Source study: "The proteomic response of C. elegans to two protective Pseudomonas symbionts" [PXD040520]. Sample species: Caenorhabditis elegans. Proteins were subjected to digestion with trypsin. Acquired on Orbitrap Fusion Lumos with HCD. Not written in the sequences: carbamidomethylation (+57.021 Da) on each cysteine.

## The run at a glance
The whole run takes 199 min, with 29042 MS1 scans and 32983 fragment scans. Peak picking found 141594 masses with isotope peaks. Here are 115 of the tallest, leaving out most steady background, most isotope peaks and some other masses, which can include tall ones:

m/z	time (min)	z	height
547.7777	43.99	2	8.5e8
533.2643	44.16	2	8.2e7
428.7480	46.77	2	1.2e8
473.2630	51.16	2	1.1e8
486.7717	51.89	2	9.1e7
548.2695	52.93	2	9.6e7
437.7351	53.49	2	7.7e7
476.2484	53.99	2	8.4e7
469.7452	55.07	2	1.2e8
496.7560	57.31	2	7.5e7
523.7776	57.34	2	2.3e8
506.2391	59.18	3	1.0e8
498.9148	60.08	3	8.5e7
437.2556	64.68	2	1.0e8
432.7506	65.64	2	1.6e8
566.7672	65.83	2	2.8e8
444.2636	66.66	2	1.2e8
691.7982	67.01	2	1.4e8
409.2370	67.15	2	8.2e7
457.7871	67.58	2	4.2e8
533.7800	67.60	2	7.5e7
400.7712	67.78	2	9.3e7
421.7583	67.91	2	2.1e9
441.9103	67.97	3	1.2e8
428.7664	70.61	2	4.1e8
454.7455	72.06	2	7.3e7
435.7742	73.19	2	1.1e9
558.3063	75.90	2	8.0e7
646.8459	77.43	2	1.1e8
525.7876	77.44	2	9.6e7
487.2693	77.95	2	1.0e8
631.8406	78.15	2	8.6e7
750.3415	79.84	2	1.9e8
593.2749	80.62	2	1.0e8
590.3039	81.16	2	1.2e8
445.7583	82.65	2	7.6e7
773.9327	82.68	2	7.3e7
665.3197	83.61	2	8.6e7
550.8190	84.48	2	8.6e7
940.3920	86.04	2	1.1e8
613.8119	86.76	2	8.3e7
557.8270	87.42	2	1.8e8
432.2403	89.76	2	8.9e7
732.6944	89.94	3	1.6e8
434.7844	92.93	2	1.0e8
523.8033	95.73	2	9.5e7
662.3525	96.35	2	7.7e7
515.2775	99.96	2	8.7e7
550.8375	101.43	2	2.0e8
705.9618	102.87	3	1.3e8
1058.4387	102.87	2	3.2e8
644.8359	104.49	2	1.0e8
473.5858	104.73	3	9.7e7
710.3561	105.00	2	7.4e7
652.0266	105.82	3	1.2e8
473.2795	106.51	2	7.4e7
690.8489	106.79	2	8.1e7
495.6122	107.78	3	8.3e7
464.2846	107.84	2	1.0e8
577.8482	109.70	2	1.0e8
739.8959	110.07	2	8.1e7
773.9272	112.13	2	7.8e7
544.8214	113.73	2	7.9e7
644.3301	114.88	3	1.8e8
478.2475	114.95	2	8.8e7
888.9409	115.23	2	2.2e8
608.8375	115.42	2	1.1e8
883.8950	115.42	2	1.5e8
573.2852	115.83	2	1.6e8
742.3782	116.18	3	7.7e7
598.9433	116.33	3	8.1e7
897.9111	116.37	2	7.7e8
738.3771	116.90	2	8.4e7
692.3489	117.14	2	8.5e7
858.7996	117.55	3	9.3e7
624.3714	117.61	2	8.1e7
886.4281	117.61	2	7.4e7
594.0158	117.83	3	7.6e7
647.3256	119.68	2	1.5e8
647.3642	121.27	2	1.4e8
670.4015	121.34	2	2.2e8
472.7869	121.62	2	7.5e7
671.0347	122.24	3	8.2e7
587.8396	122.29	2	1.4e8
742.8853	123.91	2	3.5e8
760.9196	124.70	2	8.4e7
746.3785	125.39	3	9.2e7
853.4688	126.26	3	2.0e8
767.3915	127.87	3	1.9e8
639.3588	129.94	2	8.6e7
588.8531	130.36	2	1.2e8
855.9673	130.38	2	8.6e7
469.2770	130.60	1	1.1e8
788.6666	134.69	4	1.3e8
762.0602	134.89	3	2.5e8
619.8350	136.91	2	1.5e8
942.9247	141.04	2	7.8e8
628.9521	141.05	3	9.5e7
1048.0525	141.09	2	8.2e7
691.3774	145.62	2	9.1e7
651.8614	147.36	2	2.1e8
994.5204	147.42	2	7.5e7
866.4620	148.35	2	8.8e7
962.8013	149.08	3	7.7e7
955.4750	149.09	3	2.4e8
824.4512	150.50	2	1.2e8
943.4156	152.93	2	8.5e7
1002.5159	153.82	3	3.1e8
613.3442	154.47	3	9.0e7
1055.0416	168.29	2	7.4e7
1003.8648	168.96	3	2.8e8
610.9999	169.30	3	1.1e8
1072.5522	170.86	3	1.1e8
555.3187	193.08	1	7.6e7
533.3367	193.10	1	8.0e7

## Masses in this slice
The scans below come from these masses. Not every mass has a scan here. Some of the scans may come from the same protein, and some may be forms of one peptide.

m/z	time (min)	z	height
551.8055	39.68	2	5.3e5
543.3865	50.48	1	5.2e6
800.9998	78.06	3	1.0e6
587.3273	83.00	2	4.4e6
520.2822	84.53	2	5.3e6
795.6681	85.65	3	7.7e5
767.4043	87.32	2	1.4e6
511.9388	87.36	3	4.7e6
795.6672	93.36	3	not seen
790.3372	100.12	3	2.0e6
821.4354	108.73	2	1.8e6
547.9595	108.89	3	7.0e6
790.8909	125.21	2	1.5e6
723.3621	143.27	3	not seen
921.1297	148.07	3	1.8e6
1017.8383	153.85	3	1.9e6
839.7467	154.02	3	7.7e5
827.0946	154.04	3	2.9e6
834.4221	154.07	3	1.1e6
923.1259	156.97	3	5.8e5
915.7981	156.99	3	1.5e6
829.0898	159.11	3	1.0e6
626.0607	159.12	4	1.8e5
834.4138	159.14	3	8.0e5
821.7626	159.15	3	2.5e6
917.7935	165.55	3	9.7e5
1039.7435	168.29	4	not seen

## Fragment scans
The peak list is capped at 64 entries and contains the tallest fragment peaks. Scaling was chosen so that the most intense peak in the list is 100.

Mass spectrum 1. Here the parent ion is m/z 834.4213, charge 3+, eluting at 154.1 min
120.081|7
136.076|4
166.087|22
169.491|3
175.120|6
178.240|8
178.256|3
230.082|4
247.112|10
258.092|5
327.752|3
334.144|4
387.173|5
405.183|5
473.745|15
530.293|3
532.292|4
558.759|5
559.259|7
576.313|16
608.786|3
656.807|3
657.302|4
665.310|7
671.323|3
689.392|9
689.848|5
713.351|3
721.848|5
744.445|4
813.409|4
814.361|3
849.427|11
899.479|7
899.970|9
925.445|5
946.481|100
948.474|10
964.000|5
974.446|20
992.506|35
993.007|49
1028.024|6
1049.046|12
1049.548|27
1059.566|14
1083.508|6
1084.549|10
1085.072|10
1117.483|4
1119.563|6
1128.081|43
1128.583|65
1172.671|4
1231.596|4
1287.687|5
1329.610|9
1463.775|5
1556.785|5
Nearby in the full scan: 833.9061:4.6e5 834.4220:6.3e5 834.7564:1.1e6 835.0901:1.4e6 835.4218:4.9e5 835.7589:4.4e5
Assignment: VM[Oxidation]SALGEYLNVNILPCIGGTSVR plus a sodium ion in place of a proton (+21.982 Da), site not determined (90%)
Peak assignments:
175.120  y(1)
576.313  y(6)
689.392  y(7)
849.427  y(8)
946.481  y(9)
473.745  y(9)^2
1059.566  y(10)
964.000  y(17)^2
992.506  y(18)^2
1049.046  y(19)^2
1128.081  y(21)^2
247.112  b(2)
334.144  b(3)
405.183  b(4)
1329.610  b(12)
1119.563  y(21)-NH3^2
387.173  b(4)-H2O
258.092  internal PC
136.076  imm. Y
993.007  y(18)^2+i
1049.548  y(19)^2+i
1128.583  y(21)^2+i

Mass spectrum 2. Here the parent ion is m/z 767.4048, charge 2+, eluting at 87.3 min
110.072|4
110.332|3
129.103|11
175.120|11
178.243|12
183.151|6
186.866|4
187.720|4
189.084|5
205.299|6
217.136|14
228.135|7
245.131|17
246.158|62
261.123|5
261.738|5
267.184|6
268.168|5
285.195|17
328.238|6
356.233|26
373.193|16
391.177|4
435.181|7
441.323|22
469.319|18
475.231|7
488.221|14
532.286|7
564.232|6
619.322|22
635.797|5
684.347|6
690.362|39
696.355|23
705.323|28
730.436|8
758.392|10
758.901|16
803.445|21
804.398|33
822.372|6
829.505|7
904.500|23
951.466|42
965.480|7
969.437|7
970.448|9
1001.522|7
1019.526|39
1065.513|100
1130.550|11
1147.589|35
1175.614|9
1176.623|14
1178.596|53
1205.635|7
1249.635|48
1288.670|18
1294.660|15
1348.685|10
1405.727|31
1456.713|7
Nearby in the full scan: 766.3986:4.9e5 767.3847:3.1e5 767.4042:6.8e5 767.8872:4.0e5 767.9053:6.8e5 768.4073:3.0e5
Assignment: KGVAINFVTENDAR (99%)
Peak assignments:
175.120  y(1)
246.158  y(2)
475.231  y(4)
705.323  y(6)
804.398  y(7)
951.466  y(8)
1065.513  y(9)
1178.596  y(10)
1249.635  y(11)
1348.685  y(12)
1405.727  y(13)
285.195  b(3)
356.233  b(4)
469.319  b(5)
730.436  b(7)
829.505  b(8)
1288.670  b(12)
267.184  b(3)-H2O
268.168  b(3)-NH3
328.238  a(4)
441.323  a(5)
758.901  precursor-NH3^2
228.135  internal IN
Another precursor seems to contribute: AAPFQDTLASGTQAR, 2+, precursor 767.39. Ions: y(6) 619.322, y(7) 690.362, y(8) 803.445, y(9) 904.500, y(10) 1019.526, y(11) 1147.589, y(12) 1294.660

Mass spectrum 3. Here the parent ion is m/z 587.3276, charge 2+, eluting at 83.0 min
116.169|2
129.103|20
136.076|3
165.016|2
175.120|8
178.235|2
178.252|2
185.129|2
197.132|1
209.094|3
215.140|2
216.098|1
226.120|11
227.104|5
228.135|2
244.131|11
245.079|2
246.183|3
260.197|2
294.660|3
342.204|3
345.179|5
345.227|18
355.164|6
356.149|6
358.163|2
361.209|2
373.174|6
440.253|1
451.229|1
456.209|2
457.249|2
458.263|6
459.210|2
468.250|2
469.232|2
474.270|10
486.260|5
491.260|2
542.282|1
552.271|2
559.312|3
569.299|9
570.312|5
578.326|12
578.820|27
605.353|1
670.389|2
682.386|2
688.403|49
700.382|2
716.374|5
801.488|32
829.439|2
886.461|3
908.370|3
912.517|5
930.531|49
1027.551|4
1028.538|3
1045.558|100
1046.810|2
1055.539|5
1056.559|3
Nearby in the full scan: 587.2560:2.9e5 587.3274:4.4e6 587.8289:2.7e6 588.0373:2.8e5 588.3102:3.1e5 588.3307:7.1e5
Assignment: KDELTLEGIR (99%)
Peak assignments:
175.120  y(1)
345.227  y(3)
474.270  y(4)
688.403  y(6)
801.488  y(7)
930.531  y(8)
1045.558  y(9)
244.131  b(2)
373.174  b(3)
486.260  b(4)
829.439  b(7)
886.461  b(8)
670.389  y(6)-H2O
912.517  y(8)-H2O
1027.551  y(9)-H2O
1028.538  y(9)-NH3
226.120  b(2)-H2O
227.104  b(2)-NH3
355.164  b(3)-H2O
356.149  b(3)-NH3
468.250  b(4)-H2O
469.232  b(4)-NH3
569.299  b(5)-H2O
682.386  b(6)-H2O
345.179  a(3)
458.263  a(4)
578.326  precursor-H2O^2
578.820  precursor-NH3^2
197.132  internal LT-H2O
215.140  internal LT
245.079  internal DE
358.163  internal DEL
459.210  internal DELT

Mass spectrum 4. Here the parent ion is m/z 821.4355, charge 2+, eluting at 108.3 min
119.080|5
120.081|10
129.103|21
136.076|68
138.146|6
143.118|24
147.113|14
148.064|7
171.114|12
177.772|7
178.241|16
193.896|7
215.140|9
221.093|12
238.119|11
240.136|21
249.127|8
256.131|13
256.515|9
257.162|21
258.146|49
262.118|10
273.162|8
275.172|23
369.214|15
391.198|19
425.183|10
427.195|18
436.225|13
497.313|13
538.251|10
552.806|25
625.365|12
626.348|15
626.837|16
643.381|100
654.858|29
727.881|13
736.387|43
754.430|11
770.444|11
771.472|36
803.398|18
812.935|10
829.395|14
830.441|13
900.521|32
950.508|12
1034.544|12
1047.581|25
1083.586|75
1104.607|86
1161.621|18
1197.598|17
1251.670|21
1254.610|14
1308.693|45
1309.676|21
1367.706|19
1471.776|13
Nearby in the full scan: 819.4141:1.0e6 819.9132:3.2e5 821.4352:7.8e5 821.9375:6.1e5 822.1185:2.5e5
Assignment: GIYGFGFEKPSAIQK (99%)
Peak assignments:
147.113  y(1)
275.172  y(2)
643.381  y(6)
771.472  y(7)
900.521  y(8)
1047.581  y(9)
1104.607  y(10)
552.806  y(10)^2
1251.670  y(11)
626.348  y(11)^2
1308.693  y(12)
654.858  y(12)^2
1471.776  y(13)
736.387  y(13)^2
171.114  b(2)
391.198  b(4)
1254.610  b(12)
1367.706  b(13)
129.103  y(1)-H2O
257.162  y(2)-H2O
258.146  y(2)-NH3
625.365  y(6)-H2O
727.881  y(13)-NH3^2
143.118  a(2)
812.935  precursor-NH3^2
221.093  internal YG
238.119  internal PSA-H2O
256.131  internal PSA
262.118  internal GFG
369.214  internal PSAI
425.183  internal YGFG
120.081  imm. F
136.076  imm. Y

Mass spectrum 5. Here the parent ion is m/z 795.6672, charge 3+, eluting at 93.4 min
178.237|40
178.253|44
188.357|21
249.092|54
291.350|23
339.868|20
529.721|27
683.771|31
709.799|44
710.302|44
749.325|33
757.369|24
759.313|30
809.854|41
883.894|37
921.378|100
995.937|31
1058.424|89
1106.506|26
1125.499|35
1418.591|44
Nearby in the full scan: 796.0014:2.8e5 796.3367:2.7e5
Assignment: M[Oxidation]TENQFTVSCLHGDMDQAER (90%)
Peak assignments:
749.325  y(6)
921.378  y(8)
1058.424  y(9)
529.721  y(9)^2
1418.591  y(12)
709.799  y(12)^2
759.313  y(13)^2
809.854  y(14)^2
249.092  b(2)
995.937  y(17)-NH3^2
710.302  y(12)^2+i

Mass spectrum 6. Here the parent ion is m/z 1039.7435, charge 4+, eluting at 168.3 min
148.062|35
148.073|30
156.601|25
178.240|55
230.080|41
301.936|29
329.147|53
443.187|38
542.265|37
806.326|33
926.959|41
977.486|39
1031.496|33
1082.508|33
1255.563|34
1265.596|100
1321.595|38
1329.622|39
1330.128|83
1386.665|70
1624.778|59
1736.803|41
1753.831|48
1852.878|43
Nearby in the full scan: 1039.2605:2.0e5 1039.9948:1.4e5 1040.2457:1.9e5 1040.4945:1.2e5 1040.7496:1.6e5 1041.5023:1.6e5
Assignment: NDVNVSSVVDADGLIEGNYDQVVESFDDMELKEELLR (60%)
Peak assignments:
1624.778  y(13)
1753.831  y(14)
1852.878  y(15)
926.959  y(15)^2
1329.622  y(22)^2
230.080  b(2)
329.147  b(3)
443.187  b(4)
542.265  b(5)
1736.803  y(14)-NH3
1031.496  y(17)-H2O^2
1082.508  b(11)-H2O
1255.563  b(13)-NH3
1330.128  y(22)^2+i

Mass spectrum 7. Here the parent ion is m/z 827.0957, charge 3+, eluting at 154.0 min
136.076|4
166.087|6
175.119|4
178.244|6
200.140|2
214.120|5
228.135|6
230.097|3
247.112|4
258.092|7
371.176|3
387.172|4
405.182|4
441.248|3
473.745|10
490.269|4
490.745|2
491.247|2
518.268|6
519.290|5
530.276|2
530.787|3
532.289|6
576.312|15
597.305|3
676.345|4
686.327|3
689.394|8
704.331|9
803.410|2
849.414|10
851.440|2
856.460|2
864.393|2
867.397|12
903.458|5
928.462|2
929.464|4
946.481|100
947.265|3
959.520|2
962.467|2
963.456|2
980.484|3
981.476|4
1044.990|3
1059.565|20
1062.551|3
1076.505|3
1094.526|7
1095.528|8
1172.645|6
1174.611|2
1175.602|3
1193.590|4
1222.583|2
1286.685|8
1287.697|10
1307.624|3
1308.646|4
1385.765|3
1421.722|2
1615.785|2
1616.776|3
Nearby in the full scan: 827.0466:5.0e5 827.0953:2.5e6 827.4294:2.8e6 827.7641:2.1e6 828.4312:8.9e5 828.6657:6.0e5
Relative to scan 1, this peptide measures about 21.98 Da lighter. Shared peaks include scan 1's b(4), y(1), y(6), y(7), y(8), y(9), y(9)^2 and y(10). Moved by the same mass: that scan's b(12) to 1307.624.
Assignment: VM[Oxidation]SALGEYLNVNILPCIGGTSVR (99%)
Peak assignments:
175.119  y(1)
519.290  y(5)
576.312  y(6)
689.394  y(7)
849.414  y(8)
946.481  y(9)
473.745  y(9)^2
1059.565  y(10)
530.276  y(10)^2
1172.645  y(11)
1286.685  y(12)
1385.765  y(13)
247.112  b(2)
405.182  b(4)
518.268  b(5)
704.331  b(7)
867.397  b(8)
980.484  b(9)
1094.526  b(10)
1193.590  b(11)
1307.624  b(12)
928.462  y(9)-H2O
929.464  y(9)-NH3
387.172  b(4)-H2O
686.327  b(7)-H2O
962.467  b(9)-H2O
1076.505  b(10)-H2O
490.269  a(5)
200.140  internal LN-CO
214.120  internal NV
228.135  internal LN
230.097  internal PC-CO
258.092  internal PC
371.176  internal LPC
441.248  internal LNVN
136.076  imm. Y
1095.528  b(10)+i
1287.697  y(12)+i

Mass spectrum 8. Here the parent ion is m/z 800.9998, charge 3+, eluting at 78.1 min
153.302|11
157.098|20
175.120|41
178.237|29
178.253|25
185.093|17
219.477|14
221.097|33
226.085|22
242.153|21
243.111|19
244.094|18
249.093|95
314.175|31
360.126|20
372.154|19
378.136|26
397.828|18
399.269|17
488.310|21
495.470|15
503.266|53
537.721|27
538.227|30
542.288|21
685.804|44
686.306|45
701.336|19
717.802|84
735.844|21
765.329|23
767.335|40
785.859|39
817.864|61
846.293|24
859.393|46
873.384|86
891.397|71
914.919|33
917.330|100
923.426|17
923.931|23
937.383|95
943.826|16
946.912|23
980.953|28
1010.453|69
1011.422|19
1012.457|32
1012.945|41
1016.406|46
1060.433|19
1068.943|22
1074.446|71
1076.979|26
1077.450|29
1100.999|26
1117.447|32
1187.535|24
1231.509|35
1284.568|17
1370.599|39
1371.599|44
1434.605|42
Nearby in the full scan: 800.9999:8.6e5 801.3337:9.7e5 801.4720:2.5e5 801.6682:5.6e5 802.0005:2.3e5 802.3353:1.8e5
Compared with scan 5, the neutral mass is about 16.00 Da heavier. Shared peaks include that scan's b(2). Shifted by that mass, divided by the ion's charge: scan 5's y(6) to 765.329, y(8) to 937.383, y(9) to 1074.446, y(9)^2 to 537.721, y(12) to 1434.605.
Assignment: M[Oxidation]TENQFTVSCLHGDM[Oxidation]DQAER (99%)
Peak assignments:
175.120  y(1)
503.266  y(4)
765.329  y(6)
937.383  y(8)
1074.446  y(9)
537.721  y(9)^2
1187.535  y(10)
1434.605  y(12)
717.802  y(12)^2
767.335  y(13)^2
817.864  y(14)^2
891.397  y(15)^2
1012.457  y(17)^2
1076.979  y(18)^2
249.093  b(2)
378.136  b(3)
701.336  y(6)-CH4SO
873.384  y(8)-CH4SO
1370.599  y(12)-CH4SO
685.804  y(12)-CH4SO^2
785.859  y(14)-CH4SO^2
859.393  y(15)-CH4SO^2
946.912  y(16)-NH3^2
185.093  b(2)-CH4SO
360.126  b(3)-H2O
221.097  a(2)
372.154  internal ENQ
538.227  y(9)^2+i
686.306  y(12)-CH4SO^2+i
1371.599  y(12)-CH4SO+i

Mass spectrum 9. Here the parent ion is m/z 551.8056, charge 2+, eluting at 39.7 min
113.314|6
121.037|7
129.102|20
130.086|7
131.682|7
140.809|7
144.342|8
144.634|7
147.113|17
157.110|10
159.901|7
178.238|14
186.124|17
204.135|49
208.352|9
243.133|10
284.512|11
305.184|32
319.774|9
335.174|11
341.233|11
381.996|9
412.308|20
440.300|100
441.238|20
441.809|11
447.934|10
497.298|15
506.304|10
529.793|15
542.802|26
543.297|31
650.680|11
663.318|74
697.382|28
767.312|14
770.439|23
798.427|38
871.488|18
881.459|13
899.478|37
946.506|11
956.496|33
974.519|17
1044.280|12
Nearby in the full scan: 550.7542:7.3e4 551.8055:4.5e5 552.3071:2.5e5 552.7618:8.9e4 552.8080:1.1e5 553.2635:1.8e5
Assignment: RAIVPCTTGK (99%)
Peak assignments:
147.113  y(1)
204.135  y(2)
305.184  y(3)
663.318  y(6)
946.506  y(9)
341.233  b(3)
440.300  b(4)
697.382  b(6)
798.427  b(7)
899.478  b(8)
956.496  b(9)
129.102  y(1)-H2O
130.086  y(1)-NH3
186.124  y(2)-H2O
881.459  b(8)-H2O
441.238  b(8)-H2O^2
770.439  a(7)
871.488  a(8)
542.802  precursor-H2O^2
543.297  precursor-NH3^2

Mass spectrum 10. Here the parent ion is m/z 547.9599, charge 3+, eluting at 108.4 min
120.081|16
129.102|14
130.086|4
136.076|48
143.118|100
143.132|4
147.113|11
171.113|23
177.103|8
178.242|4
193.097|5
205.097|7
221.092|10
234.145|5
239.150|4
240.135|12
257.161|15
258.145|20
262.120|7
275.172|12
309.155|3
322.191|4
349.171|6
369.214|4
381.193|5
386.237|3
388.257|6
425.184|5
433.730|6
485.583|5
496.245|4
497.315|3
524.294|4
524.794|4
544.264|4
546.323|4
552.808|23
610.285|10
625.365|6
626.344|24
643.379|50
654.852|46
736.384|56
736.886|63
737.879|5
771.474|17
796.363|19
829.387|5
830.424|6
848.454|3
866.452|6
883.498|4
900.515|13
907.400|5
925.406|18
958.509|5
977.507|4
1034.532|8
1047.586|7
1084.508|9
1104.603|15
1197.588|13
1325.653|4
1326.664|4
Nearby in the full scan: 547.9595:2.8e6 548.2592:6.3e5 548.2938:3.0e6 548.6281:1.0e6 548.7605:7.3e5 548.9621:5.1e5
Same neutral mass as scan 4, at another charge and at about the same time. Shared peaks include that scan's y(7), y(8), y(9), y(10), y(10)^2, y(11)^2, y(12)^2 and y(13)^2.
Assignment: GIYGFGFEKPSAIQK (99%)
Peak assignments:
147.113  y(1)
275.172  y(2)
388.257  y(3)
546.323  y(5)
643.379  y(6)
322.191  y(6)^2
771.474  y(7)
386.237  y(7)^2
900.515  y(8)
1047.586  y(9)
524.294  y(9)^2
1104.603  y(10)
552.808  y(10)^2
626.344  y(11)^2
654.852  y(12)^2
736.384  y(13)^2
171.113  b(2)
129.102  y(1)-H2O
130.086  y(1)-NH3
257.161  y(2)-H2O
258.145  y(2)-NH3
625.365  y(6)-H2O
883.498  y(8)-NH3
143.118  a(2)
177.103  internal GF-CO
193.097  internal YG-CO
205.097  internal GF
221.092  internal YG
262.120  internal GFG
369.214  internal PSAI
425.184  internal YGFG
120.081  imm. F
136.076  imm. Y
524.794  y(9)^2+i
736.886  y(13)^2+i

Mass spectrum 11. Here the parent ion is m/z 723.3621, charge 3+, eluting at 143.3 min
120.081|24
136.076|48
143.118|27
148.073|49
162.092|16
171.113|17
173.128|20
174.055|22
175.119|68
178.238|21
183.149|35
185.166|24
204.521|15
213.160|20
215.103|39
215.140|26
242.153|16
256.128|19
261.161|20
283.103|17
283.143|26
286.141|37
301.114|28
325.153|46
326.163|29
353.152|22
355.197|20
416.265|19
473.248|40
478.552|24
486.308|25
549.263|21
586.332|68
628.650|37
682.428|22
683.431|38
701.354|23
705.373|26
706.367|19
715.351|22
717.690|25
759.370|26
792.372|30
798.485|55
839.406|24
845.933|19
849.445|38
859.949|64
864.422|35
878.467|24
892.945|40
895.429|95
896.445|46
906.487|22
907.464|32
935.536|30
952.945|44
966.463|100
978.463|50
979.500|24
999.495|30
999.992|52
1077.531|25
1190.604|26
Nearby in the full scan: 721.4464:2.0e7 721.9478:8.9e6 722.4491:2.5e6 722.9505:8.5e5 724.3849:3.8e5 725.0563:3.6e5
Assignment: GIDVQQVSLVINYDLPSNR with a potassium ion in place of a proton (+37.956 Da) (unlocalised) (90%)
Peak assignments:
175.119  y(1)
473.248  y(4)
586.332  y(5)
701.354  y(6)
864.422  y(7)
999.495  y(17)^2
171.113  b(2)
978.463  b(9)
1077.531  b(10)
1190.604  b(11)
143.118  a(2)
717.690  precursor-NH3^3
136.076  imm. Y
999.992  y(17)^2+i

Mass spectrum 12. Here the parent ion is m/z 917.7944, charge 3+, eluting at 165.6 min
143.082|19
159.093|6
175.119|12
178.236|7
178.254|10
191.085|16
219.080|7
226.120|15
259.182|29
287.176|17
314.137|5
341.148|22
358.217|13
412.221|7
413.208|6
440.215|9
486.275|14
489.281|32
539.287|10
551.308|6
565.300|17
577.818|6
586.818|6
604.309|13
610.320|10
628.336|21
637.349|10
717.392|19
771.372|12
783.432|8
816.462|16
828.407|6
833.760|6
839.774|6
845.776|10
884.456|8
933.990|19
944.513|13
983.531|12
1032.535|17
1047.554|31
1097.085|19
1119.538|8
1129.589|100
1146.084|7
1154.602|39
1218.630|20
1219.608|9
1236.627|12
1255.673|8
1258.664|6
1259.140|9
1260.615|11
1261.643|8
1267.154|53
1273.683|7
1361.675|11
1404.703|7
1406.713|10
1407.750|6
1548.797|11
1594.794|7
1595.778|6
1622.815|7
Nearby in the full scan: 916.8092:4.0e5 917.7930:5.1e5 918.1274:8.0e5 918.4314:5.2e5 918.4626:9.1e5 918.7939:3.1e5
Assignment: not identified

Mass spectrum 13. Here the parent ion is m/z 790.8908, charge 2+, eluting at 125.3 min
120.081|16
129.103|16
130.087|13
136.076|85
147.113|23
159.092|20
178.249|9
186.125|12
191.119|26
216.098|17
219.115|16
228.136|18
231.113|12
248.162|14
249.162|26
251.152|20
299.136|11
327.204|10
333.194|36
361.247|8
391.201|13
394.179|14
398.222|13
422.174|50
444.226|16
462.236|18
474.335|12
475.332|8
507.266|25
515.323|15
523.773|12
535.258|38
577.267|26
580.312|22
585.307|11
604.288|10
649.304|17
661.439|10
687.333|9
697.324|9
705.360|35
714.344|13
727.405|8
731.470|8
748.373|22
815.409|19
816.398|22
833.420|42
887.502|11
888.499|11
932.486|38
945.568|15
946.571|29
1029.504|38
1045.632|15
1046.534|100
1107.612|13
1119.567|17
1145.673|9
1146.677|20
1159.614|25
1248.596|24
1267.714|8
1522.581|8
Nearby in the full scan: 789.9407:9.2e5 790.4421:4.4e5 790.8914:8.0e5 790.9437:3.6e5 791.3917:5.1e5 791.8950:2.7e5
Assignment: [Gln->pyro-Glu]-QFYINVQKDEWK (99%)
Peak assignments:
147.113  y(1)
333.194  y(2)
462.236  y(3)
577.267  y(4)
705.360  y(5)
833.420  y(6)
932.486  y(7)
1046.534  y(8)
523.773  y(8)^2
1159.614  y(9)
580.312  y(9)^2
422.174  b(3)
535.258  b(4)
649.304  b(5)
748.373  b(6)
1119.567  b(9)
1248.596  b(10)
129.103  y(1)-H2O
130.087  y(1)-NH3
444.226  y(3)-H2O
815.409  y(6)-H2O
816.398  y(6)-NH3
1029.504  y(8)-NH3
231.113  a(2)
394.179  a(3)
507.266  a(4)
228.136  internal IN
327.204  internal INV
391.201  internal YIN
120.081  imm. F
136.076  imm. Y
159.092  imm. W

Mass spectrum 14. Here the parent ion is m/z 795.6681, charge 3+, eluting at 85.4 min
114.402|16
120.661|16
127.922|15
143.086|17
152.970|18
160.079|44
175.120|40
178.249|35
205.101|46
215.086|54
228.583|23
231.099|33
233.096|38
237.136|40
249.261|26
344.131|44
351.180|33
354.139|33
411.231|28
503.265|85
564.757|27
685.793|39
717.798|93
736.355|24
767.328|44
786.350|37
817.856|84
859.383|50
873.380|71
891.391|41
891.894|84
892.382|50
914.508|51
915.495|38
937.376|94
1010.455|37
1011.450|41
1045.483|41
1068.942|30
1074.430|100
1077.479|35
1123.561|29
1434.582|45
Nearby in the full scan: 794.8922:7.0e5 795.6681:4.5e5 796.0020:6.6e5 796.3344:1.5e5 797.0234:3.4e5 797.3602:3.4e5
Against scan 8, the neutral mass is about 16.00 Da lighter. Shared peaks include that scan's y(4), y(8), y(9), y(12), y(12)^2, y(13)^2, y(14)^2 and y(15)^2. Shifted by that mass: that scan's b(2) to 233.096.
Assignment: MTENQFTVSCLHGDM[Oxidation]DQAER (90%)
Peak assignments:
175.120  y(1)
503.265  y(4)
937.376  y(8)
1074.430  y(9)
1434.582  y(12)
717.798  y(12)^2
767.328  y(13)^2
817.856  y(14)^2
891.391  y(15)^2
233.096  b(2)
873.380  y(8)-CH4SO
685.793  y(12)-CH4SO^2
215.086  b(2)-H2O
344.131  b(3)-H2O
205.101  a(2)
231.099  internal TE
891.894  y(15)^2+i

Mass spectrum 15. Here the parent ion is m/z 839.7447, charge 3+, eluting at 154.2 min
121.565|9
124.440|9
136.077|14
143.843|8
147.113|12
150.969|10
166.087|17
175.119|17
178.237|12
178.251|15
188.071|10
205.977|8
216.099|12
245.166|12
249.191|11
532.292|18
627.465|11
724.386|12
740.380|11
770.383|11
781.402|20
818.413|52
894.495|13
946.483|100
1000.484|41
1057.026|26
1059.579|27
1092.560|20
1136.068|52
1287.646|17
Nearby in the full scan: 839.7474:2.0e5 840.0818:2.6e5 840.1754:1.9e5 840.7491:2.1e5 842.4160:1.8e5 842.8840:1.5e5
Assignment: VM[Oxidation]SALGEYLNVNILPCIGGTSVR and a calcium ion in place of two protons (+37.947 Da), position not fixed by the fragments (40%)
Peak assignments:
175.119  y(1)
946.483  y(9)
1059.579  y(10)
1000.484  y(18)^2
1057.026  y(19)^2
1092.560  y(20)^2
1136.068  y(21)^2
818.413  precursor-CH4SO^3
216.099  internal GGT
136.077  imm. Y

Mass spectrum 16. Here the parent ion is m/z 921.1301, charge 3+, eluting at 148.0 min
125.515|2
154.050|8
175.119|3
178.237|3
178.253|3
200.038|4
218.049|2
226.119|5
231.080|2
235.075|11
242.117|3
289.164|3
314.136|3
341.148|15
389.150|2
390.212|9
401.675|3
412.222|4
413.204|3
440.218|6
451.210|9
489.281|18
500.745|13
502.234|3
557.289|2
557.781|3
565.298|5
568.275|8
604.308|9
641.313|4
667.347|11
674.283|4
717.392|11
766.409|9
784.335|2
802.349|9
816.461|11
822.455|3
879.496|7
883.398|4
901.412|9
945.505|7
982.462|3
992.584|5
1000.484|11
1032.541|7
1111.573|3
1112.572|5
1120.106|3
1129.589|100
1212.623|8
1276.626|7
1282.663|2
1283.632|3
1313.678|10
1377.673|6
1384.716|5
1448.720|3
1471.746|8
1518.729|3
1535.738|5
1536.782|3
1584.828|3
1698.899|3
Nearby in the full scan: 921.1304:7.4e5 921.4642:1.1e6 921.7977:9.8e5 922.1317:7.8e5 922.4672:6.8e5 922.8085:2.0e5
Assignment: SM[Oxidation]PQDVQVVLLSATM[Oxidation]PSEVLDVTNR (99%)
Peak assignments:
175.119  y(1)
289.164  y(2)
390.212  y(3)
489.281  y(4)
604.308  y(5)
717.392  y(6)
816.461  y(7)
945.505  y(8)
1032.541  y(9)
1129.589  y(10)
565.298  y(10)^2
1276.626  y(11)
1377.673  y(12)
1448.720  y(13)
1535.738  y(14)
235.075  b(2)
674.283  b(6)
802.349  b(7)
901.412  b(8)
1000.484  b(9)
1313.678  b(12)
1384.716  b(13)
1111.573  y(10)-H2O
1112.572  y(10)-NH3
1212.623  y(11)-CH4SO
1471.746  y(14)-CH4SO
1518.729  y(14)-NH3
1584.828  y(15)-CH4SO
784.335  b(7)-H2O
883.398  b(8)-H2O
982.462  b(9)-H2O
226.119  internal PQ
314.136  internal PSE
341.148  internal PQD
413.204  internal PSEV
440.218  internal PQDV
568.275  internal PQDVQ
641.313  internal PSEVLD
667.347  internal PQDVQV

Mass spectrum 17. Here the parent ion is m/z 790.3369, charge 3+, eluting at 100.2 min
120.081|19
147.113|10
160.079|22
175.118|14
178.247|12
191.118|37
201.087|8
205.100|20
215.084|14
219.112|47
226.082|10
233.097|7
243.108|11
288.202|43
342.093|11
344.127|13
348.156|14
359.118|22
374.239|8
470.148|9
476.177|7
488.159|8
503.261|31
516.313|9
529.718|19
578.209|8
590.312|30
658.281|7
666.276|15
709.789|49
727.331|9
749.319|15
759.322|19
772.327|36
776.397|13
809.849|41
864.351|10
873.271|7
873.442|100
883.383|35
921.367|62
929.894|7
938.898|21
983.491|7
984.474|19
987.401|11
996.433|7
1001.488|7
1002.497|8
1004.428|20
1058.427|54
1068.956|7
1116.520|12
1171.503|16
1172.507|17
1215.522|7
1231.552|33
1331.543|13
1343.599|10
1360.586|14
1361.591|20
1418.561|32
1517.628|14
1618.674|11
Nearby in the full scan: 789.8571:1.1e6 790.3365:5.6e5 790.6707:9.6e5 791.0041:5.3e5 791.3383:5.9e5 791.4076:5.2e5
Compared with scan 5, this peptide measures about 15.99 Da lighter. Recurring here: scan 5's y(6), y(8), y(9), y(9)^2, y(12), y(12)^2, y(13)^2 and y(14)^2. Shifted by that mass: that scan's b(2) to 233.097.
Assignment: MTENQFTVSCLHGDMDQAER (99%)
Peak assignments:
175.118  y(1)
503.261  y(4)
749.319  y(6)
864.351  y(7)
921.367  y(8)
1058.427  y(9)
529.718  y(9)^2
1171.503  y(10)
1331.543  y(11)
666.276  y(11)^2
1418.561  y(12)
709.789  y(12)^2
1517.628  y(13)
759.322  y(13)^2
1618.674  y(14)
809.849  y(14)^2
883.383  y(15)^2
1004.428  y(17)^2
1068.956  y(18)^2
233.097  b(2)
476.177  b(4)
938.898  y(16)-NH3^2
215.084  b(2)-H2O
344.127  b(3)-H2O
205.100  a(2)
201.087  internal AE
243.108  internal NQ
120.081  imm. F
1172.507  y(10)+i

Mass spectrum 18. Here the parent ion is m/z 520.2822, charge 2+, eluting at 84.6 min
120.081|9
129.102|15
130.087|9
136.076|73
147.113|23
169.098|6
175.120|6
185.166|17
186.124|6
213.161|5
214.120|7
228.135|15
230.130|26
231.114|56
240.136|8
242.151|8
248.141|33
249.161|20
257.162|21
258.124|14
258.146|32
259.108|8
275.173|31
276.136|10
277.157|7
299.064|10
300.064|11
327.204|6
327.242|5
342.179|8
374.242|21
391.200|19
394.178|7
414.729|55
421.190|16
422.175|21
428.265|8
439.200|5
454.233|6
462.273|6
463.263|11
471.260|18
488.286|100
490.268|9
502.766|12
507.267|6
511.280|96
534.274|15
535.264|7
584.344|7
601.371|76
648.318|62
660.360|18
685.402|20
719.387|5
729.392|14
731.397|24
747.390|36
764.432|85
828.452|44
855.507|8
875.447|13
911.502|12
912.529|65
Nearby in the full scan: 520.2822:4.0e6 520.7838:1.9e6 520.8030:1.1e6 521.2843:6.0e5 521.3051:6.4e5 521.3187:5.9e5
Assignment: QFYINVQK (99%)
Peak assignments:
147.113  y(1)
275.173  y(2)
374.242  y(3)
488.286  y(4)
601.371  y(5)
764.432  y(6)
911.502  y(7)
276.136  b(2)
439.200  b(3)
129.102  y(1)-H2O
130.087  y(1)-NH3
257.162  y(2)-H2O
258.146  y(2)-NH3
471.260  y(4)-NH3
584.344  y(5)-NH3
258.124  b(2)-H2O
259.108  b(2)-NH3
421.190  b(3)-H2O
422.175  b(3)-NH3
534.274  b(4)-H2O
648.318  b(5)-H2O
747.390  b(6)-H2O
875.447  b(7)-H2O
248.141  a(2)
511.280  precursor-H2O^2
186.124  internal NV-CO
214.120  internal NV
228.135  internal IN
249.161  internal YI-CO
277.157  internal YI
327.204  internal INV
342.179  internal NVQ
391.200  internal YIN
490.268  internal YINV
120.081  imm. F
136.076  imm. Y

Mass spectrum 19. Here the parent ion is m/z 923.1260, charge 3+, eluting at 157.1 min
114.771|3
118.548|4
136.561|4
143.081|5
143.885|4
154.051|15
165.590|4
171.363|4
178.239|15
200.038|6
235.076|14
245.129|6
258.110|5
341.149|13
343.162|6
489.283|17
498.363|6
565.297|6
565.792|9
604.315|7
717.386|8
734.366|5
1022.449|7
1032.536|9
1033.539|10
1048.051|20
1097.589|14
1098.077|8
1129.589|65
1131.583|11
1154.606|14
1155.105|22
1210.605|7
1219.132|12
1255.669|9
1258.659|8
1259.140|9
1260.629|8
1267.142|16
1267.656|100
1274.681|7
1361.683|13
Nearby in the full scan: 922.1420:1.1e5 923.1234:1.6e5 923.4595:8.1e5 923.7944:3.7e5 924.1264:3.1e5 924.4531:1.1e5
Assignment: SM[Oxidation]PQDVQVVLLSATMPSEVLDVTNR + a sodium ion in place of a proton (+21.982 Da) (site open) (40%)
Peak assignments:
489.283  y(4)
604.315  y(5)
717.386  y(6)
1032.536  y(9)
1129.589  y(10)
565.297  y(10)^2
1260.629  y(11)
1361.683  y(12)
1154.606  y(21)^2
1267.142  y(23)^2
235.076  b(2)
1022.449  b(9)
1258.659  y(23)-NH3^2
1033.539  y(9)+i
1155.105  y(21)^2+i

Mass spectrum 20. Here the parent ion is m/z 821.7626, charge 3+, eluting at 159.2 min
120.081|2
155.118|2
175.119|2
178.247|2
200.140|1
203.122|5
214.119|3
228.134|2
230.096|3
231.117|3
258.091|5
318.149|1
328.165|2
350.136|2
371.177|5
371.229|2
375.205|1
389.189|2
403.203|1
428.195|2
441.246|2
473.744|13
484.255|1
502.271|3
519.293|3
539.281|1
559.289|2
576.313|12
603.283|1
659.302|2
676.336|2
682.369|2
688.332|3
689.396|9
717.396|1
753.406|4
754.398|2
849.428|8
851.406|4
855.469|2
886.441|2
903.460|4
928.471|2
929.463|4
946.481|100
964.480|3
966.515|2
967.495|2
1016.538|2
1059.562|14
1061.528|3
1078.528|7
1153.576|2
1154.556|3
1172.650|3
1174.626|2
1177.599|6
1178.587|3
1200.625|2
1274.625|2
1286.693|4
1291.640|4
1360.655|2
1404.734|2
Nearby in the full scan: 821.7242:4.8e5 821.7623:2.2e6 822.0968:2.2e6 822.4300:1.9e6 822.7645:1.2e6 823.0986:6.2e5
Relative to scan 7, this peptide measures about 16.00 Da lighter. The peaks in common include scan 7's y(6), y(7), y(8), y(9), y(9)^2, y(10), y(11) and y(12). Shifted by that mass: scan 7's b(2) to 231.117, b(4) to 389.189, b(5) to 502.271, b(7) to 688.332, b(8) to 851.406.
Assignment: VMSALGEYLNVNILPCIGGTSVR (99%)
Peak assignments:
175.119  y(1)
519.293  y(5)
576.313  y(6)
689.396  y(7)
849.428  y(8)
946.481  y(9)
473.744  y(9)^2
1059.562  y(10)
1172.650  y(11)
1286.693  y(12)
231.117  b(2)
318.149  b(3)
389.189  b(4)
502.271  b(5)
559.289  b(6)
688.332  b(7)
851.406  b(8)
964.480  b(9)
1078.528  b(10)
1177.599  b(11)
1291.640  b(12)
1404.734  b(13)
928.471  y(9)-H2O
929.463  y(9)-NH3
371.177  b(4)-H2O
484.255  b(5)-H2O
1274.625  b(12)-NH3
203.122  a(2)
200.140  internal LN-CO
214.119  internal NV
228.134  internal LN
230.096  internal PC-CO
258.091  internal PC
328.165  internal NVN
350.136  internal GEY
403.203  internal MSAL
428.195  internal PCIG
441.246  internal LNVN

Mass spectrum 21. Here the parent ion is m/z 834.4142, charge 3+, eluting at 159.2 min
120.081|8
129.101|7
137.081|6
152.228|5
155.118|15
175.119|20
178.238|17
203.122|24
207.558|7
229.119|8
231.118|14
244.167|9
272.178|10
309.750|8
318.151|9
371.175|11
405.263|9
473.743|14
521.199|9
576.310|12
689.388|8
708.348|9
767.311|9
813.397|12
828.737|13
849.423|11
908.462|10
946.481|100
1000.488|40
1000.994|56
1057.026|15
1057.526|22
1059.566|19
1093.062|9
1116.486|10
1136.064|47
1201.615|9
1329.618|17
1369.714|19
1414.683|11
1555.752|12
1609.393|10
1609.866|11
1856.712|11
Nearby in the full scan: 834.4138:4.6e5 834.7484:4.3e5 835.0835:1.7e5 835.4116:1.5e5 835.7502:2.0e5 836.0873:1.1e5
Relative to scan 20, this peptide measures about 37.95 Da heavier. Recurring here: that scan's b(3), y(1), y(6), y(7), y(8), y(9), y(9)^2 and y(10). Moved by the same mass: scan 20's b(10) to 1116.486.
Assignment: VMSALGEYLNVNILPCIGGTSVR with a potassium ion in place of a proton (+37.956 Da) (unlocalised) (90%)
Peak assignments:
175.119  y(1)
576.310  y(6)
689.388  y(7)
849.423  y(8)
946.481  y(9)
473.743  y(9)^2
1059.566  y(10)
1000.488  y(18)^2
1057.026  y(19)^2
1136.064  y(21)^2
231.118  b(2)
318.151  b(3)
1116.486  b(10)
1555.752  b(14)
371.175  b(4)-H2O
203.122  a(2)
828.737  precursor-NH3^3
1000.994  y(18)^2+i
1057.526  y(19)^2+i

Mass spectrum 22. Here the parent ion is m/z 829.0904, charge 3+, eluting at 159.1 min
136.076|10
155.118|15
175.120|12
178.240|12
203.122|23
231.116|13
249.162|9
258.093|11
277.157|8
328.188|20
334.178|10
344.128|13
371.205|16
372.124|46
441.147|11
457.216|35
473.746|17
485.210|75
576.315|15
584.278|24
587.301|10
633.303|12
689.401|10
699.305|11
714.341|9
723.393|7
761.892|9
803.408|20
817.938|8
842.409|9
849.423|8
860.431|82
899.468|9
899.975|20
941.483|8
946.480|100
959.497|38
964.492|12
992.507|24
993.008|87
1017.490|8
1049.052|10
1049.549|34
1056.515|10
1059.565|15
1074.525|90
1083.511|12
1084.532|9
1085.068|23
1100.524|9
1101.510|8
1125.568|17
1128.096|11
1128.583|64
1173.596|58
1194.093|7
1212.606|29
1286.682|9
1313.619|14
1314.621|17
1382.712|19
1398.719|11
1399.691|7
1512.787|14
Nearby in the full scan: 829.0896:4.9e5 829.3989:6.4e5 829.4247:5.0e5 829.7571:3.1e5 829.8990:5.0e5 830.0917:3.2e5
Assignment: no confident match

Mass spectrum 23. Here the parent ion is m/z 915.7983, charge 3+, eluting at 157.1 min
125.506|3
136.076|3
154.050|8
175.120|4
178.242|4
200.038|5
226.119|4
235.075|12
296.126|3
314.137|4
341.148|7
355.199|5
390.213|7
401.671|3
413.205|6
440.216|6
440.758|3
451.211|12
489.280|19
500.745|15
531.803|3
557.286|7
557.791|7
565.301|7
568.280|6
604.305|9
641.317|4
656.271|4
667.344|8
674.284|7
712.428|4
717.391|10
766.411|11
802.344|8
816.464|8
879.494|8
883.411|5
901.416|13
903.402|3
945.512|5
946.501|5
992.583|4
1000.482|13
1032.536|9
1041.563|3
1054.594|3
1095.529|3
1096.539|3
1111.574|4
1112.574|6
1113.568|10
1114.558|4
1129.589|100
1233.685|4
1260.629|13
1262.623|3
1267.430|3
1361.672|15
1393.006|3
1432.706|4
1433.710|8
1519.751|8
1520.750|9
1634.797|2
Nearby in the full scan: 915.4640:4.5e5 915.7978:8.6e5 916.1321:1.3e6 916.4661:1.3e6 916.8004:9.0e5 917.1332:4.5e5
Against scan 16, the neutral mass is about 16.00 Da lighter. Recurring here: scan 16's y(4), y(5), y(6), y(7), y(8), y(9), y(10) and y(10)^2. Moved by the same mass: scan 16's y(11) to 1260.629, y(12) to 1361.672, y(13) to 1432.706, y(14) to 1519.751.
Assignment: SM[Oxidation]PQDVQVVLLSATMPSEVLDVTNR (99%)
Peak assignments:
175.120  y(1)
390.213  y(3)
489.280  y(4)
604.305  y(5)
717.391  y(6)
816.464  y(7)
945.512  y(8)
1032.536  y(9)
1129.589  y(10)
565.301  y(10)^2
1260.629  y(11)
1361.672  y(12)
1432.706  y(13)
1519.751  y(14)
235.075  b(2)
674.284  b(6)
802.344  b(7)
901.416  b(8)
1000.482  b(9)
1113.568  b(10)
1111.574  y(10)-H2O
1112.574  y(10)-NH3
656.271  b(6)-H2O
883.411  b(8)-H2O
1096.539  b(10)-NH3
226.119  internal PQ
296.126  internal PSE-H2O
314.137  internal PSE
341.148  internal PQD
413.205  internal PSEV
440.216  internal PQDV
641.317  internal PSEVLD
667.344  internal PQDVQV
1520.750  y(14)+i

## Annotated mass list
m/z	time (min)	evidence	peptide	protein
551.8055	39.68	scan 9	RAIVPCTTGK	inf-1
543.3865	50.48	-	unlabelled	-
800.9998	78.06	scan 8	M[Oxidation]TENQFTVSCLHGDM[Oxidation]DQAER	inf-1
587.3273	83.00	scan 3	KDELTLEGIR	inf-1
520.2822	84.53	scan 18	QFYINVQK	inf-1
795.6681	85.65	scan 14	MTENQFTVSCLHGDM[Oxidation]DQAER	inf-1
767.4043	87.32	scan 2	KGVAINFVTENDAR	inf-1
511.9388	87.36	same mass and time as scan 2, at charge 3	KGVAINFVTENDAR	inf-1
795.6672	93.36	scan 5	M[Oxidation]TENQFTVSCLHGDMDQAER	inf-1
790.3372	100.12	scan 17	MTENQFTVSCLHGDMDQAER	inf-1
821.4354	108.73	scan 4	GIYGFGFEKPSAIQK	inf-1
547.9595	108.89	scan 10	GIYGFGFEKPSAIQK	inf-1
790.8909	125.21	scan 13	[Gln->pyro-Glu]-QFYINVQKDEWK	inf-1
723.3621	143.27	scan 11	GIDVQQVSLVINYDLPSNR with a potassium ion in place of a proton (+37.956 Da); the site is not settled	inf-1
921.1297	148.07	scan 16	SM[Oxidation]PQDVQVVLLSATM[Oxidation]PSEVLDVTNR	inf-1
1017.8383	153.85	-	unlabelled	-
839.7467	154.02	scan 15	VM[Oxidation]SALGEYLNVNILPCIGGTSVR and a calcium ion in place of two protons (+37.947 Da), position not fixed by the fragments (only a guess)	inf-1, if the peptide is right
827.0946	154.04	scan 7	VM[Oxidation]SALGEYLNVNILPCIGGTSVR	inf-1
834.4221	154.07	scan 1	VM[Oxidation]SALGEYLNVNILPCIGGTSVR plus a sodium ion in place of a proton (+21.982 Da), site not determined	inf-1
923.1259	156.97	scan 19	SM[Oxidation]PQDVQVVLLSATMPSEVLDVTNR with a sodium ion in place of a proton (+21.982 Da) (unlocalised) (only a guess)	inf-1, if the peptide is right
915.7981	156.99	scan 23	SM[Oxidation]PQDVQVVLLSATMPSEVLDVTNR	inf-1
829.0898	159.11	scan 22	unlabelled	-
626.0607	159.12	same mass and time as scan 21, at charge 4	VMSALGEYLNVNILPCIGGTSVR, carrying a potassium ion in place of a proton (+37.956 Da) at an undetermined site	inf-1
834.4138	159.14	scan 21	VMSALGEYLNVNILPCIGGTSVR with a potassium ion in place of a proton (+37.956 Da); the site is not settled	inf-1
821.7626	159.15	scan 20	VMSALGEYLNVNILPCIGGTSVR	inf-1
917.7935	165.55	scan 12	unlabelled	-
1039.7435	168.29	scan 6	NDVNVSSVVDADGLIEGNYDQVVESFDDMELKEELLR (uncertain)	inf-1, if the peptide is right

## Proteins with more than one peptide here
- Scans 1, 2, 3, 4, 5, 7, 8, 9, 10, 11, 13, 14, 16, 17, 18, 20, 21 and 23: 10 peptides of Eukaryotic initiation factor 4A (inf-1, P27639). These scans cover residues 43-67, 116-138, 198-222, 234-255, 288-307, 331-349 and 365-378 of its 402 residues. Scans 6, 15 and 19 may belong here too.